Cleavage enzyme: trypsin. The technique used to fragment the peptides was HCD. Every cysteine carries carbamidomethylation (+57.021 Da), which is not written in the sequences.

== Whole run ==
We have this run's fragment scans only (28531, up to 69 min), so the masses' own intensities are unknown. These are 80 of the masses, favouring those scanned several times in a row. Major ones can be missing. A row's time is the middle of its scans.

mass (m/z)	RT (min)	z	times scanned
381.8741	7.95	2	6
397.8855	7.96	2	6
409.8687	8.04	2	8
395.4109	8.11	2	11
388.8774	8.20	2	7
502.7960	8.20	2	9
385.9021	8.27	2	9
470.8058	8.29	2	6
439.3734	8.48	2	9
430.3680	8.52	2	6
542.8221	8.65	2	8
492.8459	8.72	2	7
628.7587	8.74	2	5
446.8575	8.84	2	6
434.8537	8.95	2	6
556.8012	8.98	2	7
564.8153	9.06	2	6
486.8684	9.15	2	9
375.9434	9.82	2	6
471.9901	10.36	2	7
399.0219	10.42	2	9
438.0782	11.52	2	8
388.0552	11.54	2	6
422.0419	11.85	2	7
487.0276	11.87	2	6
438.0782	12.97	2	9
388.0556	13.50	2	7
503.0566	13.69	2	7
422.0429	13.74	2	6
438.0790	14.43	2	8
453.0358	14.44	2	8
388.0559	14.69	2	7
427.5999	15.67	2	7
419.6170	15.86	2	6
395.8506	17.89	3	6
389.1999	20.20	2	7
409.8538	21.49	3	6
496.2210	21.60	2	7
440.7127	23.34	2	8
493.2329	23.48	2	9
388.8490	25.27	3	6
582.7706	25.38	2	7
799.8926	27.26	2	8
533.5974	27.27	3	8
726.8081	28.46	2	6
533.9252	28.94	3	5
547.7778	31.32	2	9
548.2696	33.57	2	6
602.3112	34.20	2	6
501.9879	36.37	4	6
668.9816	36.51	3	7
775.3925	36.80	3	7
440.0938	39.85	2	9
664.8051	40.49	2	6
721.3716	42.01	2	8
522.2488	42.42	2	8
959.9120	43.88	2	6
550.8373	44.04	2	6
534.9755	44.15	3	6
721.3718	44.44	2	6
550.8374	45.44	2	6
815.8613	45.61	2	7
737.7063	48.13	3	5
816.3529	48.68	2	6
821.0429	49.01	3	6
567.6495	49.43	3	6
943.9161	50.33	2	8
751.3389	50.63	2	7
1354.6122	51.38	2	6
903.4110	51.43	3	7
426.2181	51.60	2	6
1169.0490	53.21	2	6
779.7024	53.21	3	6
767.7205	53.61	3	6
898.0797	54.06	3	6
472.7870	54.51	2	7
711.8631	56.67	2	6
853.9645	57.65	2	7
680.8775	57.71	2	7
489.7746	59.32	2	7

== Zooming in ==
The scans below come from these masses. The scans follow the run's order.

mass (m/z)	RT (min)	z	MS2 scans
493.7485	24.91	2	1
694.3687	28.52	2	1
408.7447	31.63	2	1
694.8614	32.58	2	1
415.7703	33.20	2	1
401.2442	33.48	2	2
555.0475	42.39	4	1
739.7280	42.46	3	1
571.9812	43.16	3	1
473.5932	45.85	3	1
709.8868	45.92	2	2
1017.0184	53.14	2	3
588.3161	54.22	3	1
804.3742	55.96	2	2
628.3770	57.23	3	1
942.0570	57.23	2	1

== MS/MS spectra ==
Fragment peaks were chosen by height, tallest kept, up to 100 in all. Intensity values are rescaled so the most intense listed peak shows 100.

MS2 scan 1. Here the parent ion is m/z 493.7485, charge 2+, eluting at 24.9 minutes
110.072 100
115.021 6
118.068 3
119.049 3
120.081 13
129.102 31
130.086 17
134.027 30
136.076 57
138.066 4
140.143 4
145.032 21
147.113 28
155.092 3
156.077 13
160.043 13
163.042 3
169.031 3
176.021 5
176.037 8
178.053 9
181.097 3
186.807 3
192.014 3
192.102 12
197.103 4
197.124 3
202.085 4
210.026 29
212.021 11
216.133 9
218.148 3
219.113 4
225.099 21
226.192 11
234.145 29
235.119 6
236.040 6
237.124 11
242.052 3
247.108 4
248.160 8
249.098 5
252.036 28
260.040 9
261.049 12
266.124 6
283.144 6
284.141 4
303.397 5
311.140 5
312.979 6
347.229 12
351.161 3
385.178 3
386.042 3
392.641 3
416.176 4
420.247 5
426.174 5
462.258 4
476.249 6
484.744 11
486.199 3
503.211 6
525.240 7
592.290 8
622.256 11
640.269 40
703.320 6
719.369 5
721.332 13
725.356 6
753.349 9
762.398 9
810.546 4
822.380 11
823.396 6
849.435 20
Possible sequences: {"HSSNVDISK": "secure"}
Peak assignments: 147.113 (y(1) +K), 234.145 (y(2) +S), 347.229 (y(3) +I), 462.258 (y(4) +D), 762.398 (y(7) +SNV), 849.435 (y(8) +S), 225.099 (b(2) +HS), 426.174 (b(4) +SN), 525.240 (b(5) +V), 640.269 (b(6) +D), 753.349 (b(7) +I), 129.102 (y(1)-H2O), 130.086 (y(1)-NH3), 216.133 (y(2)-H2O), 622.256 (b(6)-H2O), 822.380 (b(8)-H2O), 197.103 (a(2)), 725.356 (a(7)), 484.744 (p-H2O++), 202.085 (internal SN), 416.176 (internal SNVD), 110.072 (imm(H))

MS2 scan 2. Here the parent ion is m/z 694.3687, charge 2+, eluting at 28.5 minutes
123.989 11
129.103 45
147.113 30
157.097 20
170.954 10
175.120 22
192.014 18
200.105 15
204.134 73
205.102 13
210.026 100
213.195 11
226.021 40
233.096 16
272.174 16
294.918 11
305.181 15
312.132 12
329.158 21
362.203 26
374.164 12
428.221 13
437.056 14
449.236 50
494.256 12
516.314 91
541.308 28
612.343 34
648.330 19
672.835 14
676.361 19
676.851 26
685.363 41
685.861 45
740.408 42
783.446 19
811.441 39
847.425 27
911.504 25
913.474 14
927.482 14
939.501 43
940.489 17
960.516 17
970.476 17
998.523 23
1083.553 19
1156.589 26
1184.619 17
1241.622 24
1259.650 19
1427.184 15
Possible sequences: {"GRDVIAQAQSGTGK": "secure"}
Peak assignments: 147.113 (y(1) +K), 204.134 (y(2) +G), 305.181 (y(3) +T), 362.203 (y(4) +G), 449.236 (y(5) +S), 648.330 (y(7) +AQ), 847.425 (y(9) +AQ), 960.516 (y(10) +I), 329.158 (b(3) +GRD), 428.221 (b(4) +V), 541.308 (b(5) +I), 612.343 (b(6) +A), 740.408 (b(7) +Q), 811.441 (b(8) +A), 939.501 (b(9) +Q), 1083.553 (b(11) +SG), 1241.622 (b(13) +TG), 129.103 (y(1)-H2O), 1156.589 (y(12)-H2O), 312.132 (b(3)-NH3), 783.446 (a(8)), 911.504 (a(9)), 685.363 (p-H2O++), 200.105 (internal AQ), 374.164 (internal QSGT), 685.861 (p-H2O++ M+1)

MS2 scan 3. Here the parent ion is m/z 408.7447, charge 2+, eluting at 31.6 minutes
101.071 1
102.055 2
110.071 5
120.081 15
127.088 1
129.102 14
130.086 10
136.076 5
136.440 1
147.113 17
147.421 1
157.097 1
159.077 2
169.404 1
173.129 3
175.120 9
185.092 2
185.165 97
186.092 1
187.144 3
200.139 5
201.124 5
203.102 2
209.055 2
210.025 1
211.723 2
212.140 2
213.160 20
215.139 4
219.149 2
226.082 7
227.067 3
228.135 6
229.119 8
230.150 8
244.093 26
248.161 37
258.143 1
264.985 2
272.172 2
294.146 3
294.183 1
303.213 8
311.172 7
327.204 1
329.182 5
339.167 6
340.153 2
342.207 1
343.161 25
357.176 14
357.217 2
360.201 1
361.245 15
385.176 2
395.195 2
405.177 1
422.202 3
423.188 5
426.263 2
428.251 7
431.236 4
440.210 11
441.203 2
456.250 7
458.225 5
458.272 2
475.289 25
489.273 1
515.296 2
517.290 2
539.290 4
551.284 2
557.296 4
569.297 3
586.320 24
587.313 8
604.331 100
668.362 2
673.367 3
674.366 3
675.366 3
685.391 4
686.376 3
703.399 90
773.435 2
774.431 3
Possible sequences: {"IVENLTK": "secure"}
Peak assignments: 147.113 (y(1) +K), 248.161 (y(2) +T), 361.245 (y(3) +L), 475.289 (y(4) +N), 604.331 (y(5) +E), 703.399 (y(6) +V), 213.160 (b(2) +IV), 342.207 (b(3) +E), 456.250 (b(4) +N), 129.102 (y(1)-H2O), 130.086 (y(1)-NH3), 230.150 (y(2)-H2O), 586.320 (y(5)-H2O), 685.391 (y(6)-H2O), 686.376 (y(6)-NH3), 185.165 (a(2)), 428.251 (a(4)), 187.144 (internal LT-CO), 200.139 (internal NL-CO), 201.124 (internal VE-CO), 215.139 (internal LT), 226.082 (internal EN-H2O), 228.135 (internal NL), 229.119 (internal VE), 244.093 (internal EN), 311.172 (internal NLT-H2O), 329.182 (internal NLT), 339.167 (internal ENL-H2O), 343.161 (internal VEN), 357.176 (internal ENL), 458.225 (internal ENLT), 102.055 (imm(E))

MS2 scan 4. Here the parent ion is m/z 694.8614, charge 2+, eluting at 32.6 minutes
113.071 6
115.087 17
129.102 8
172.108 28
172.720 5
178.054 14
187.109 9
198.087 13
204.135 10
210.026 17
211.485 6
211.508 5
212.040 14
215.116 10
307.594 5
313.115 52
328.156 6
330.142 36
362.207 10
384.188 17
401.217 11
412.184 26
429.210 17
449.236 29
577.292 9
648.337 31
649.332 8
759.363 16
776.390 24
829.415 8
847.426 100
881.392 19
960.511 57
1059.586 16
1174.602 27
Compared with scan 2, the neutral mass is about 0.99 Da heavier. The peaks in common include scan 2's y(2), y(4), y(5), y(7), y(9) and y(10). Moved by the same mass: scan 2's b(3) to 330.142, b(4) to 429.210.
Possible sequences: {"GR[+0.9840]DVIAQAQSGTGK": "probable"}
Peak assignments: 204.135 (y(2) +GK), 362.207 (y(4) +GT), 449.236 (y(5) +S), 577.292 (y(6) +Q), 648.337 (y(7) +A), 776.390 (y(8) +Q), 847.426 (y(9) +A), 960.511 (y(10) +I), 1059.586 (y(11) +V), 1174.602 (y(12) +D), 215.116 (b(2) +GR[+0.9840]), 330.142 (b(3) +D), 429.210 (b(4) +V), 129.102 (y(1)-H2O), 187.109 (y(2)-NH3), 759.363 (y(8)-NH3), 829.415 (y(9)-H2O), 198.087 (b(2)-NH3), 313.115 (b(3)-NH3), 412.184 (b(4)-NH3), 401.217 (a(4))

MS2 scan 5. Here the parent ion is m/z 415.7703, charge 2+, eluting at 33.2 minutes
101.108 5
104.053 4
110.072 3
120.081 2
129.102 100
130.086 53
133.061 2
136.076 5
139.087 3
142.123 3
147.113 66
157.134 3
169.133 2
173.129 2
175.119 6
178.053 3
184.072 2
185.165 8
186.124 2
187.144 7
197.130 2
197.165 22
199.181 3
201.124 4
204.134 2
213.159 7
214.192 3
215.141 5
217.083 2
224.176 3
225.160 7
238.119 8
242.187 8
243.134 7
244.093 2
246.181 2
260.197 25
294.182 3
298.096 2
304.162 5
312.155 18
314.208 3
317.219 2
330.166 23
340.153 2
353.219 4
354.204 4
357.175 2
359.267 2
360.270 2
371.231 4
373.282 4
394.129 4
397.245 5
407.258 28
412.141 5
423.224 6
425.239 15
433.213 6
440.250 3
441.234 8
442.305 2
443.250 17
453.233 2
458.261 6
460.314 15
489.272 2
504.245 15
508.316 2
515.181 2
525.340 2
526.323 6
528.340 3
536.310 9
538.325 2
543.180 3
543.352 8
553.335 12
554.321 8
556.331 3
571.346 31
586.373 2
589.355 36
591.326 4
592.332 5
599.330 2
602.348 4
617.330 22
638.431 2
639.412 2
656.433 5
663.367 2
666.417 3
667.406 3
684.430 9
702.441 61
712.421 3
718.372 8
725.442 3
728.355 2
Possible sequences: {"KLESLIK": "secure"}
Peak assignments: 147.113 (y(1) +K), 260.197 (y(2) +I), 373.282 (y(3) +L), 460.314 (y(4) +S), 589.355 (y(5) +E), 702.441 (y(6) +L), 242.187 (b(2) +KL), 371.231 (b(3) +E), 458.261 (b(4) +S), 571.346 (b(5) +L), 684.430 (b(6) +I), 129.102 (y(1)-H2O), 130.086 (y(1)-NH3), 442.305 (y(4)-H2O), 224.176 (b(2)-H2O), 225.160 (b(2)-NH3), 353.219 (b(3)-H2O), 354.204 (b(3)-NH3), 440.250 (b(4)-H2O), 441.234 (b(4)-NH3), 553.335 (b(5)-H2O), 554.321 (b(5)-NH3), 666.417 (b(6)-H2O), 667.406 (b(6)-NH3), 101.108 (a(1)), 214.192 (a(2)), 543.352 (a(5)), 656.433 (a(6)), 407.258 (p-NH3++), 173.129 (internal SL-CO), 201.124 (internal SL), 215.141 (internal LE-CO), 217.083 (internal ES), 243.134 (internal LE), 312.155 (internal LES-H2O), 314.208 (internal SLI), 330.166 (internal LES), 443.250 (internal LESL)

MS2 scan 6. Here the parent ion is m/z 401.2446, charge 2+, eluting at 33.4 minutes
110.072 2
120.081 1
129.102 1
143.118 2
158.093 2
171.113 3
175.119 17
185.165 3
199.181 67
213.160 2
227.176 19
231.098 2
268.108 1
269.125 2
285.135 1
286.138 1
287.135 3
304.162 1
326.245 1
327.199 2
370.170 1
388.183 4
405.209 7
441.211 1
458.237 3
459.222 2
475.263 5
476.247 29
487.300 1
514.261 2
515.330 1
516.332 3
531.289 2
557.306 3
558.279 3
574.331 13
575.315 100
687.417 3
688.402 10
Possible sequences: {"LIVATER": "secure"}
Peak assignments: 175.119 (y(1) +R), 304.162 (y(2) +E), 405.209 (y(3) +T), 476.247 (y(4) +A), 575.315 (y(5) +V), 688.402 (y(6) +I), 227.176 (b(2) +LI), 326.245 (b(3) +V), 158.093 (y(1)-NH3), 287.135 (y(2)-NH3), 388.183 (y(3)-NH3), 458.237 (y(4)-H2O), 459.222 (y(4)-NH3), 557.306 (y(5)-H2O), 199.181 (a(2)), 143.118 (internal VA-CO), 171.113 (internal VA), 185.165 (internal IV-CO), 213.160 (internal IV), 231.098 (internal TE)

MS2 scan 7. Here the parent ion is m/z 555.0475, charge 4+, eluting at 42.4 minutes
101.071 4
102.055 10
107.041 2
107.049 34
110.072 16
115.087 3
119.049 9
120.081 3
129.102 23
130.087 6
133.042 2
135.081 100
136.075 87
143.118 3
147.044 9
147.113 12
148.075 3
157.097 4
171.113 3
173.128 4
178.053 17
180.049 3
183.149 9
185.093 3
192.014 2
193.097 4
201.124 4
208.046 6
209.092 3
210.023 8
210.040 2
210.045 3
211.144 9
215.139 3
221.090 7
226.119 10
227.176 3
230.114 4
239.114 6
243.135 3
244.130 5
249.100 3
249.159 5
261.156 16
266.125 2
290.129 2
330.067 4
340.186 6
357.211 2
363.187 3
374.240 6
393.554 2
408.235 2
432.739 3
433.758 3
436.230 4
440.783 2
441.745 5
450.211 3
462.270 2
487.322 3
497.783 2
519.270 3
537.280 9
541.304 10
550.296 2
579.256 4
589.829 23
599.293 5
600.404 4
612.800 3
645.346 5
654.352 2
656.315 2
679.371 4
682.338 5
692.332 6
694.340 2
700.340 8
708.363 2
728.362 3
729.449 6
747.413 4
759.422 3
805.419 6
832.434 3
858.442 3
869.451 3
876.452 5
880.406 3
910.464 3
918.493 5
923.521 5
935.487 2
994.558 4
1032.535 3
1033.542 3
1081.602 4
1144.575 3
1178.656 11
Possible sequences: {"YGLQHTPLEPSAGHELLLNK": "secure"}
Peak assignments: 147.113 (y(1) +K), 261.156 (y(2) +N), 374.240 (y(3) +L), 487.322 (y(4) +L), 600.404 (y(5) +L), 729.449 (y(6) +E), 433.758 (y(7)++ +H), 923.521 (y(8) +G), 462.270 (y(8)++), 994.558 (y(9) +A), 497.783 (y(9)++), 1081.602 (y(10) +S), 541.304 (y(10)++), 1178.656 (y(11) +P), 589.829 (y(11)++), 393.554 (y(11)+++), 654.352 (y(12)++ +E), 759.422 (y(14)++ +PL), 221.090 (b(2) +YG), 599.293 (b(5) +LQH), 700.340 (b(6) +T), 910.464 (b(8) +PL), 129.102 (y(1)-H2O), 130.087 (y(1)-NH3), 244.130 (y(2)-NH3), 357.211 (y(3)-NH3), 645.346 (y(12)-H2O++), 682.338 (b(6)-H2O), 193.097 (a(2)), 266.125 (internal AGH), 340.186 (internal PLE), 436.230 (internal GLQH), 450.211 (internal PSAGH), 579.256 (internal PSAGHE), 101.071 (imm(Q)), 102.055 (imm(E)), 110.072 (imm(H)), 136.075 (imm(Y))

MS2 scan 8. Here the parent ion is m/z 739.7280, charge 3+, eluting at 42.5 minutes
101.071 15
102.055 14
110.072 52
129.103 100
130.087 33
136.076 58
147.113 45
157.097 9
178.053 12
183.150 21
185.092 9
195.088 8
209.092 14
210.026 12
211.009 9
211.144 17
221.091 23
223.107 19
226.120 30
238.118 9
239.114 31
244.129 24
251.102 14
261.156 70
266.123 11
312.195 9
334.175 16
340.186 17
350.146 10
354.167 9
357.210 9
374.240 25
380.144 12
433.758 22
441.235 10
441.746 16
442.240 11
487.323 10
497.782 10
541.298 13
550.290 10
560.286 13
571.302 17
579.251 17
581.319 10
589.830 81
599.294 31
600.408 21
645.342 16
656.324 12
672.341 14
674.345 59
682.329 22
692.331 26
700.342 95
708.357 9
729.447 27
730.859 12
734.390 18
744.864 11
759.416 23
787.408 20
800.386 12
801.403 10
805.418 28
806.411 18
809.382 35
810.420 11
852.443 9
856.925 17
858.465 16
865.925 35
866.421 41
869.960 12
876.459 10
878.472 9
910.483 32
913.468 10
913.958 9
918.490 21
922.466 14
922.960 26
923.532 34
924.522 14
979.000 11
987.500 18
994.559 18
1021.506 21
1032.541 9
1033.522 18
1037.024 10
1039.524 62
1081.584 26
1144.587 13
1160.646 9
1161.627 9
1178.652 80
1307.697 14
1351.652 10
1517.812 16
Same neutral mass as scan 7, in a different charge state and at about the same time. Recurring here: scan 7's y(8), y(9), y(9)++, y(10), y(10)++, y(11), y(11)++ and y(14)++.
Possible sequences: {"YGLQHTPLEPSAGHELLLNK": "secure"}
Peak assignments: 147.113 (y(1) +K), 261.156 (y(2) +N), 374.240 (y(3) +L), 487.323 (y(4) +L), 600.408 (y(5) +L), 729.447 (y(6) +E), 433.758 (y(7)++ +H), 923.532 (y(8) +G), 994.559 (y(9) +A), 497.782 (y(9)++), 1081.584 (y(10) +S), 541.298 (y(10)++), 1178.652 (y(11) +P), 589.830 (y(11)++), 1307.697 (y(12) +E), 1517.812 (y(14) +PL), 759.416 (y(14)++), 878.472 (y(16)++ +HT), 221.091 (b(2) +YG), 334.175 (b(3) +L), 599.294 (b(5) +QH), 700.342 (b(6) +T), 910.483 (b(8) +PL), 1039.524 (b(9) +E), 1351.652 (b(13)), 744.864 (b(14)++ +H), 809.382 (b(15)++ +E), 865.925 (b(16)++ +L), 922.466 (b(17)++ +L), 979.000 (b(18)++ +L), 129.103 (y(1)-H2O), 130.087 (y(1)-NH3), 244.129 (y(2)-NH3), 357.210 (y(3)-NH3), 1160.646 (y(11)-H2O), 1161.627 (y(11)-NH3), 581.319 (y(11)-NH3++), 645.342 (y(12)-H2O++), 869.960 (y(16)-NH3++), 682.329 (b(6)-H2O), 1021.506 (b(9)-H2O), 560.286 (b(10)-NH3++), 800.386 (b(15)-H2O++), 856.925 (b(16)-H2O++), 913.468 (b(17)-H2O++), 913.958 (b(17)-NH3++), 571.302 (a(5)), 672.341 (a(6)), 157.097 (internal PS-CO), 183.150 (internal PL-CO), 185.092 (internal PS), 195.088 (internal GH), 211.144 (internal PL), 239.114 (internal HT), 266.123 (internal QH), 340.186 (internal PLE), 441.235 (internal TPLE), 579.251 (internal PSAGHE), 101.071 (imm(Q)), 102.055 (imm(E)), 110.072 (imm(H)), 136.076 (imm(Y)), 866.421 (b(16)++ M+1), 922.960 (b(17)++ M+1)

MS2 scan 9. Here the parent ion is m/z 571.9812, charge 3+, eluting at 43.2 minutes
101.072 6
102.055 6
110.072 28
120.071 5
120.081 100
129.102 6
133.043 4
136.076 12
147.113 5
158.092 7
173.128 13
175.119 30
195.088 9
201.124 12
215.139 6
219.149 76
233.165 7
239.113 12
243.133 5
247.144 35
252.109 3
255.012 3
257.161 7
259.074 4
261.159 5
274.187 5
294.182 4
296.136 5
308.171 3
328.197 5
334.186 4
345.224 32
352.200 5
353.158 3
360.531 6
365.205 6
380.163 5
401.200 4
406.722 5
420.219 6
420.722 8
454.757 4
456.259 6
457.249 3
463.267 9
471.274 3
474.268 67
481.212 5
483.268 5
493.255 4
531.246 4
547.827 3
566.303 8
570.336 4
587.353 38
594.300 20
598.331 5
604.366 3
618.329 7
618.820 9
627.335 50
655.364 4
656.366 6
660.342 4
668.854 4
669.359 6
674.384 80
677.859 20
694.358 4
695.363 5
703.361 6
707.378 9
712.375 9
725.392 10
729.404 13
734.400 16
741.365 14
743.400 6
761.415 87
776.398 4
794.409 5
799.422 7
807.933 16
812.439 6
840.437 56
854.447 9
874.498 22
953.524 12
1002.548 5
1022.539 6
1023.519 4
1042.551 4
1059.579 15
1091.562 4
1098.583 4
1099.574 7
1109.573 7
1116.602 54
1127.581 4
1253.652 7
Possible sequences: {"VFITHGGQLSSLEAVR": "secure"}
Peak assignments: 175.119 (y(1) +R), 274.187 (y(2) +V), 345.224 (y(3) +A), 474.268 (y(4) +E), 587.353 (y(5) +L), 294.182 (y(5)++), 674.384 (y(6) +S), 761.415 (y(7) +S), 874.498 (y(8) +L), 1002.548 (y(9) +Q), 1059.579 (y(10) +G), 1116.602 (y(11) +G), 1253.652 (y(12) +H), 627.335 (y(12)++), 677.859 (y(13)++ +T), 734.400 (y(14)++ +I), 807.933 (y(15)++ +F), 247.144 (b(2) +VF), 598.331 (b(5) +ITH), 655.364 (b(6) +G), 712.375 (b(7) +G), 840.437 (b(8) +Q), 420.722 (b(8)++), 953.524 (b(9) +L), 1127.581 (b(11) +SS), 158.092 (y(1)-NH3), 257.161 (y(2)-NH3), 328.197 (y(3)-NH3), 456.259 (y(4)-H2O), 656.366 (y(6)-H2O), 743.400 (y(7)-H2O), 1042.551 (y(10)-NH3), 1098.583 (y(11)-H2O), 1099.574 (y(11)-NH3), 618.329 (y(12)-H2O++), 618.820 (y(12)-NH3++), 668.854 (y(13)-H2O++), 725.392 (y(14)-H2O++), 799.422 (y(15)-NH3++), 1022.539 (b(10)-H2O), 1023.519 (b(10)-NH3), 1109.573 (b(11)-H2O), 219.149 (a(2)), 570.336 (a(5)), 812.439 (a(8)), 566.303 (p-NH3+++), 173.128 (internal LS-CO), 195.088 (internal HG), 201.124 (internal LS), 215.139 (internal IT), 233.165 (internal FI-CO), 239.113 (internal TH), 243.133 (internal LE), 252.109 (internal HGG), 261.159 (internal FI), 296.136 (internal THG), 334.186 (internal ITH-H2O), 352.200 (internal ITH), 353.158 (internal THGG), 101.072 (imm(Q)), 102.055 (imm(E)), 110.072 (imm(H)), 120.081 (imm(F)), 669.359 (y(13)-H2O++ M+1)

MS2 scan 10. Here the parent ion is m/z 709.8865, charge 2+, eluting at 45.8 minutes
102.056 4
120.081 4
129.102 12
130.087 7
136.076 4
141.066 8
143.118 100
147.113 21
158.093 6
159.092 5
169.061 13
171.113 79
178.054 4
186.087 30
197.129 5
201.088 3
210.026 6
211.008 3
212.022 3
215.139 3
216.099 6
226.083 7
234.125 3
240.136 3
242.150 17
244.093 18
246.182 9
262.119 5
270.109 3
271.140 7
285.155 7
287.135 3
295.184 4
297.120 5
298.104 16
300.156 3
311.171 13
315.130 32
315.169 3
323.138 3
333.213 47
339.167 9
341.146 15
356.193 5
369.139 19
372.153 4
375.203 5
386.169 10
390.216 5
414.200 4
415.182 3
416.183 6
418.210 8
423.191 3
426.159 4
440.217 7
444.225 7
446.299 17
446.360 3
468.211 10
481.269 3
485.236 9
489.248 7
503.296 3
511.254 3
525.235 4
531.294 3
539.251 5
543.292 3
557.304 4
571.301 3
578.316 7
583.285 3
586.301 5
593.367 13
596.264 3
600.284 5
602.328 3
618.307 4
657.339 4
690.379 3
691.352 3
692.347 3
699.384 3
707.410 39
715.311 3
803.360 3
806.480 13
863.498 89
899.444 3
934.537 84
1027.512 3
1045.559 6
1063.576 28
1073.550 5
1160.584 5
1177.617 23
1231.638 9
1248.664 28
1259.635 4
Possible sequences: {"AVANEAGVNFISVK": "secure"}
Peak assignments: 147.113 (y(1) +K), 246.182 (y(2) +V), 333.213 (y(3) +S), 446.299 (y(4) +I), 593.367 (y(5) +F), 707.410 (y(6) +N), 806.480 (y(7) +V), 863.498 (y(8) +G), 934.537 (y(9) +A), 1063.576 (y(10) +E), 1177.617 (y(11) +N), 1248.664 (y(12) +A), 171.113 (b(2) +AV), 242.150 (b(3) +A), 356.193 (b(4) +N), 485.236 (b(5) +E), 129.102 (y(1)-H2O), 130.087 (y(1)-NH3), 690.379 (y(6)-NH3), 1231.638 (y(12)-NH3), 339.167 (b(4)-NH3), 468.211 (b(5)-NH3), 539.251 (b(6)-NH3), 596.264 (b(7)-NH3), 143.118 (a(2)), 158.093 (internal AN-CO), 186.087 (internal AN), 201.088 (internal EA), 216.099 (internal NE-CO), 226.083 (internal NE-H2O), 234.125 (internal NF-CO), 244.093 (internal NE), 262.119 (internal NF), 271.140 (internal GVN), 285.155 (internal VAN), 297.120 (internal ANE-H2O), 315.130 (internal ANE), 372.153 (internal NEAG), 375.203 (internal NFI), 386.169 (internal ANEA), 414.200 (internal VANE), 418.210 (internal GVNF), 102.056 (imm(E)), 120.081 (imm(F))

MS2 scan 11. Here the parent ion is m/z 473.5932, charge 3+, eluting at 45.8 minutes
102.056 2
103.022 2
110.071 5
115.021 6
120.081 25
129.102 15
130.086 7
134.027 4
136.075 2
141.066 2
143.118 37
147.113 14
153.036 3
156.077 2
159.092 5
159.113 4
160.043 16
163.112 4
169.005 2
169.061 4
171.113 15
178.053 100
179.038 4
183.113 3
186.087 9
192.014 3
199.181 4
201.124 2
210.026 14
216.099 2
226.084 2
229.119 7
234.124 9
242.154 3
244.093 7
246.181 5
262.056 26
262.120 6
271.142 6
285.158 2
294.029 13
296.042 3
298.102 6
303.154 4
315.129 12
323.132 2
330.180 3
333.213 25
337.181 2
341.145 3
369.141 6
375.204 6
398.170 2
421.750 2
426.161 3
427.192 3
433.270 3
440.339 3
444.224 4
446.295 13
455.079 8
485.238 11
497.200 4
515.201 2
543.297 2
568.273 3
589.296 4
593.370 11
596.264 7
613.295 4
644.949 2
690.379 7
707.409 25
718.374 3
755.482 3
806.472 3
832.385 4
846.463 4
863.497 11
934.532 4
Same neutral mass as scan 10, in a different charge state and at about the same time. The peaks in common include scan 10's y(2), y(3), y(4), y(5), y(6), y(7), y(8) and y(9).
Possible sequences: {"AVANEAGVNFISVK": "secure"}
Peak assignments: 147.113 (y(1) +K), 246.181 (y(2) +V), 333.213 (y(3) +S), 446.295 (y(4) +I), 593.370 (y(5) +F), 707.409 (y(6) +N), 806.472 (y(7) +V), 863.497 (y(8) +G), 934.532 (y(9) +A), 171.113 (b(2) +AV), 242.154 (b(3) +A), 485.238 (b(5) +NE), 613.295 (b(7) +AG), 129.102 (y(1)-H2O), 130.086 (y(1)-NH3), 690.379 (y(6)-NH3), 846.463 (y(8)-NH3), 596.264 (b(7)-NH3), 143.118 (a(2)), 271.142 (internal GVN), 285.158 (internal VAN), 315.129 (internal ANE), 375.204 (internal NFI), 102.056 (imm(E)), 120.081 (imm(F))

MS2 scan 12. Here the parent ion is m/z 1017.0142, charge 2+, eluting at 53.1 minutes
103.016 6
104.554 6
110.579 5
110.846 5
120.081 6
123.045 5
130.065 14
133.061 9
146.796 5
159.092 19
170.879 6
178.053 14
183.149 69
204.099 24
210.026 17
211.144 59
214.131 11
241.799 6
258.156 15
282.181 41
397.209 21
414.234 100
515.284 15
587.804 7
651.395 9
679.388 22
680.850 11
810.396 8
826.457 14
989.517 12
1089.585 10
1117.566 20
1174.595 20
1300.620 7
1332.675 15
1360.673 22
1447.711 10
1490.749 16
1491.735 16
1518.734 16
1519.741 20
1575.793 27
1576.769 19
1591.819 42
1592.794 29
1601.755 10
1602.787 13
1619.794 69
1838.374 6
Possible sequences: {"RTPPAGVFYQGWSATPIAN": "secure"}
Peak assignments: 133.061 (y(1) +N), 204.099 (y(2) +A), 414.234 (y(4) +PI), 515.284 (y(5) +T), 258.156 (b(2) +RT), 679.388 (b(7)), 826.457 (b(8) +F), 989.517 (b(9) +Y), 1117.566 (b(10) +Q), 1174.595 (b(11) +G), 587.804 (b(11)++), 1360.673 (b(12) +W), 680.850 (b(12)++), 1447.711 (b(13) +S), 1518.734 (b(14) +A), 1619.794 (b(15) +T), 810.396 (b(15)++), 397.209 (y(4)-NH3), 1601.755 (b(15)-H2O), 1602.787 (b(15)-NH3), 651.395 (a(7)), 1089.585 (a(10)), 1490.749 (a(14)), 183.149 (internal PI-CO), 211.144 (internal PI), 282.181 (internal PIA), 120.081 (imm(F)), 159.092 (imm(W)), 1519.741 (b(14) M+1)

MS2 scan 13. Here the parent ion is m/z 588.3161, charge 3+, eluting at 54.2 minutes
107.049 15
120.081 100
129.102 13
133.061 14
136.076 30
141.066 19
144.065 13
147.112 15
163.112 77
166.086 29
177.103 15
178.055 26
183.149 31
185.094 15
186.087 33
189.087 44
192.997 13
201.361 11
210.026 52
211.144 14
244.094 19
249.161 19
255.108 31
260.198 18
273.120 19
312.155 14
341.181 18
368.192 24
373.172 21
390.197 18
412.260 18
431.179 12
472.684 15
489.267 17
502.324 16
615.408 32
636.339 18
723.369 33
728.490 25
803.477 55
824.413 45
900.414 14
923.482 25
Possible sequences: {"ANSLPLSRVTSFVNEK at M+1": "probable"}
Peak assignments: 147.112 (y(1) +K), 390.197 (y(3) +NE), 489.267 (y(4) +V), 636.339 (y(5) +F), 723.369 (y(6) +S), 824.413 (y(7) +T), 923.482 (y(8) +V), 186.087 (b(2) +AN), 273.120 (b(3) +S), 129.102 (y(1)-H2O), 373.172 (y(3)-NH3), 255.108 (b(3)-H2O), 368.192 (b(4)-H2O), 120.081 (imm(F))

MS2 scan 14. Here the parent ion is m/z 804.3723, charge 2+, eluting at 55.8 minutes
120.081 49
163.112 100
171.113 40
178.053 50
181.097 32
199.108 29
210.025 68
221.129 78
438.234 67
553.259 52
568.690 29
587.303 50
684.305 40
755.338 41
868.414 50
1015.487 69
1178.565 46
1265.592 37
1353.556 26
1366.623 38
Possible sequences: {"SGPTSYFLAMN[+0.9840]GSFK": "secure"}
Peak assignments: 438.234 (y(4)), 553.259 (y(5) +N[+0.9840]), 684.305 (y(6) +M), 755.338 (y(7) +A), 868.414 (y(8) +L), 1015.487 (y(9) +F), 1178.565 (y(10) +Y), 1265.592 (y(11) +S), 1366.623 (y(12) +T), 171.113 (internal PT-CO), 181.097 (internal PT-H2O), 199.108 (internal PT), 120.081 (imm(F))

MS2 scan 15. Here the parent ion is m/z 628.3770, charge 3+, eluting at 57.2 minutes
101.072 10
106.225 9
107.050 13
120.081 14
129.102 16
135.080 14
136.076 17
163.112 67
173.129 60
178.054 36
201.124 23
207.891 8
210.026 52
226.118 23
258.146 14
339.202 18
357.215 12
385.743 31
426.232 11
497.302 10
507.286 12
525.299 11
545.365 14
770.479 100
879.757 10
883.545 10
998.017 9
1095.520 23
Possible sequences: {"TVGVITATTGVLPQLSVVK": "probable"}
Peak assignments: 173.129 (y(3)++ +VVK), 545.365 (y(5) +LS), 770.479 (y(7) +PQ), 385.743 (y(7)++), 201.124 (b(2) +TV), 258.146 (b(3) +G), 357.215 (b(4) +V), 129.102 (y(1)-H2O), 339.202 (b(4)-H2O), 226.118 (internal PQ), 101.072 (imm(Q))

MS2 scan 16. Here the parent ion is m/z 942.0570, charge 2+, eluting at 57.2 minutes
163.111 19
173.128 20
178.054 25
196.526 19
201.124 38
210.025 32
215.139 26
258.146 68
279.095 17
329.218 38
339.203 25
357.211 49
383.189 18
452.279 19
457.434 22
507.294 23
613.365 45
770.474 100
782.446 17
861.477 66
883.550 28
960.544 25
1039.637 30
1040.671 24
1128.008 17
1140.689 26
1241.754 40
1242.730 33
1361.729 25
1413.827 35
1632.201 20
The same neutral mass as scan 15, at another charge and at about the same time. Recurring here: that scan's b(2), b(3), b(4) and y(7).
Possible sequences: {"TVGVITATTGVLPQLSVVK": "probable"}
Peak assignments: 770.474 (y(7)), 883.550 (y(8) +L), 1039.637 (y(10) +GV), 1140.689 (y(11) +T), 1241.754 (y(12) +T), 1413.827 (y(14) +TA), 201.124 (b(2) +TV), 258.146 (b(3) +G), 357.211 (b(4) +V), 339.203 (b(4)-H2O), 452.279 (b(5)-H2O), 173.128 (a(2)), 329.218 (a(4)), 215.139 (internal IT)

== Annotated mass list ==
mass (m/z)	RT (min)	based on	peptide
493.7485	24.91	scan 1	HSSNVDISK
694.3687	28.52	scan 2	GRDVIAQAQSGTGK
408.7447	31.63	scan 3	IVENLTK
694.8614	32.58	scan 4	GR[+0.9840]DVIAQAQSGTGK
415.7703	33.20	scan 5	KLESLIK
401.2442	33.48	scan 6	LIVATER
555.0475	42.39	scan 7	YGLQHTPLEPSAGHELLLNK
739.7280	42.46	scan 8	YGLQHTPLEPSAGHELLLNK
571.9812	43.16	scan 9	VFITHGGQLSSLEAVR
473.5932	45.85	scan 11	AVANEAGVNFISVK
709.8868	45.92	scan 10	AVANEAGVNFISVK
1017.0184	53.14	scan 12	RTPPAGVFYQGWSATPIAN
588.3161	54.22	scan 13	ANSLPLSRVTSFVNEK at M+1
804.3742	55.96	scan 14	SGPTSYFLAMN[+0.9840]GSFK
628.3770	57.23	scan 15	TVGVITATTGVLPQLSVVK
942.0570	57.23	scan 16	TVGVITATTGVLPQLSVVK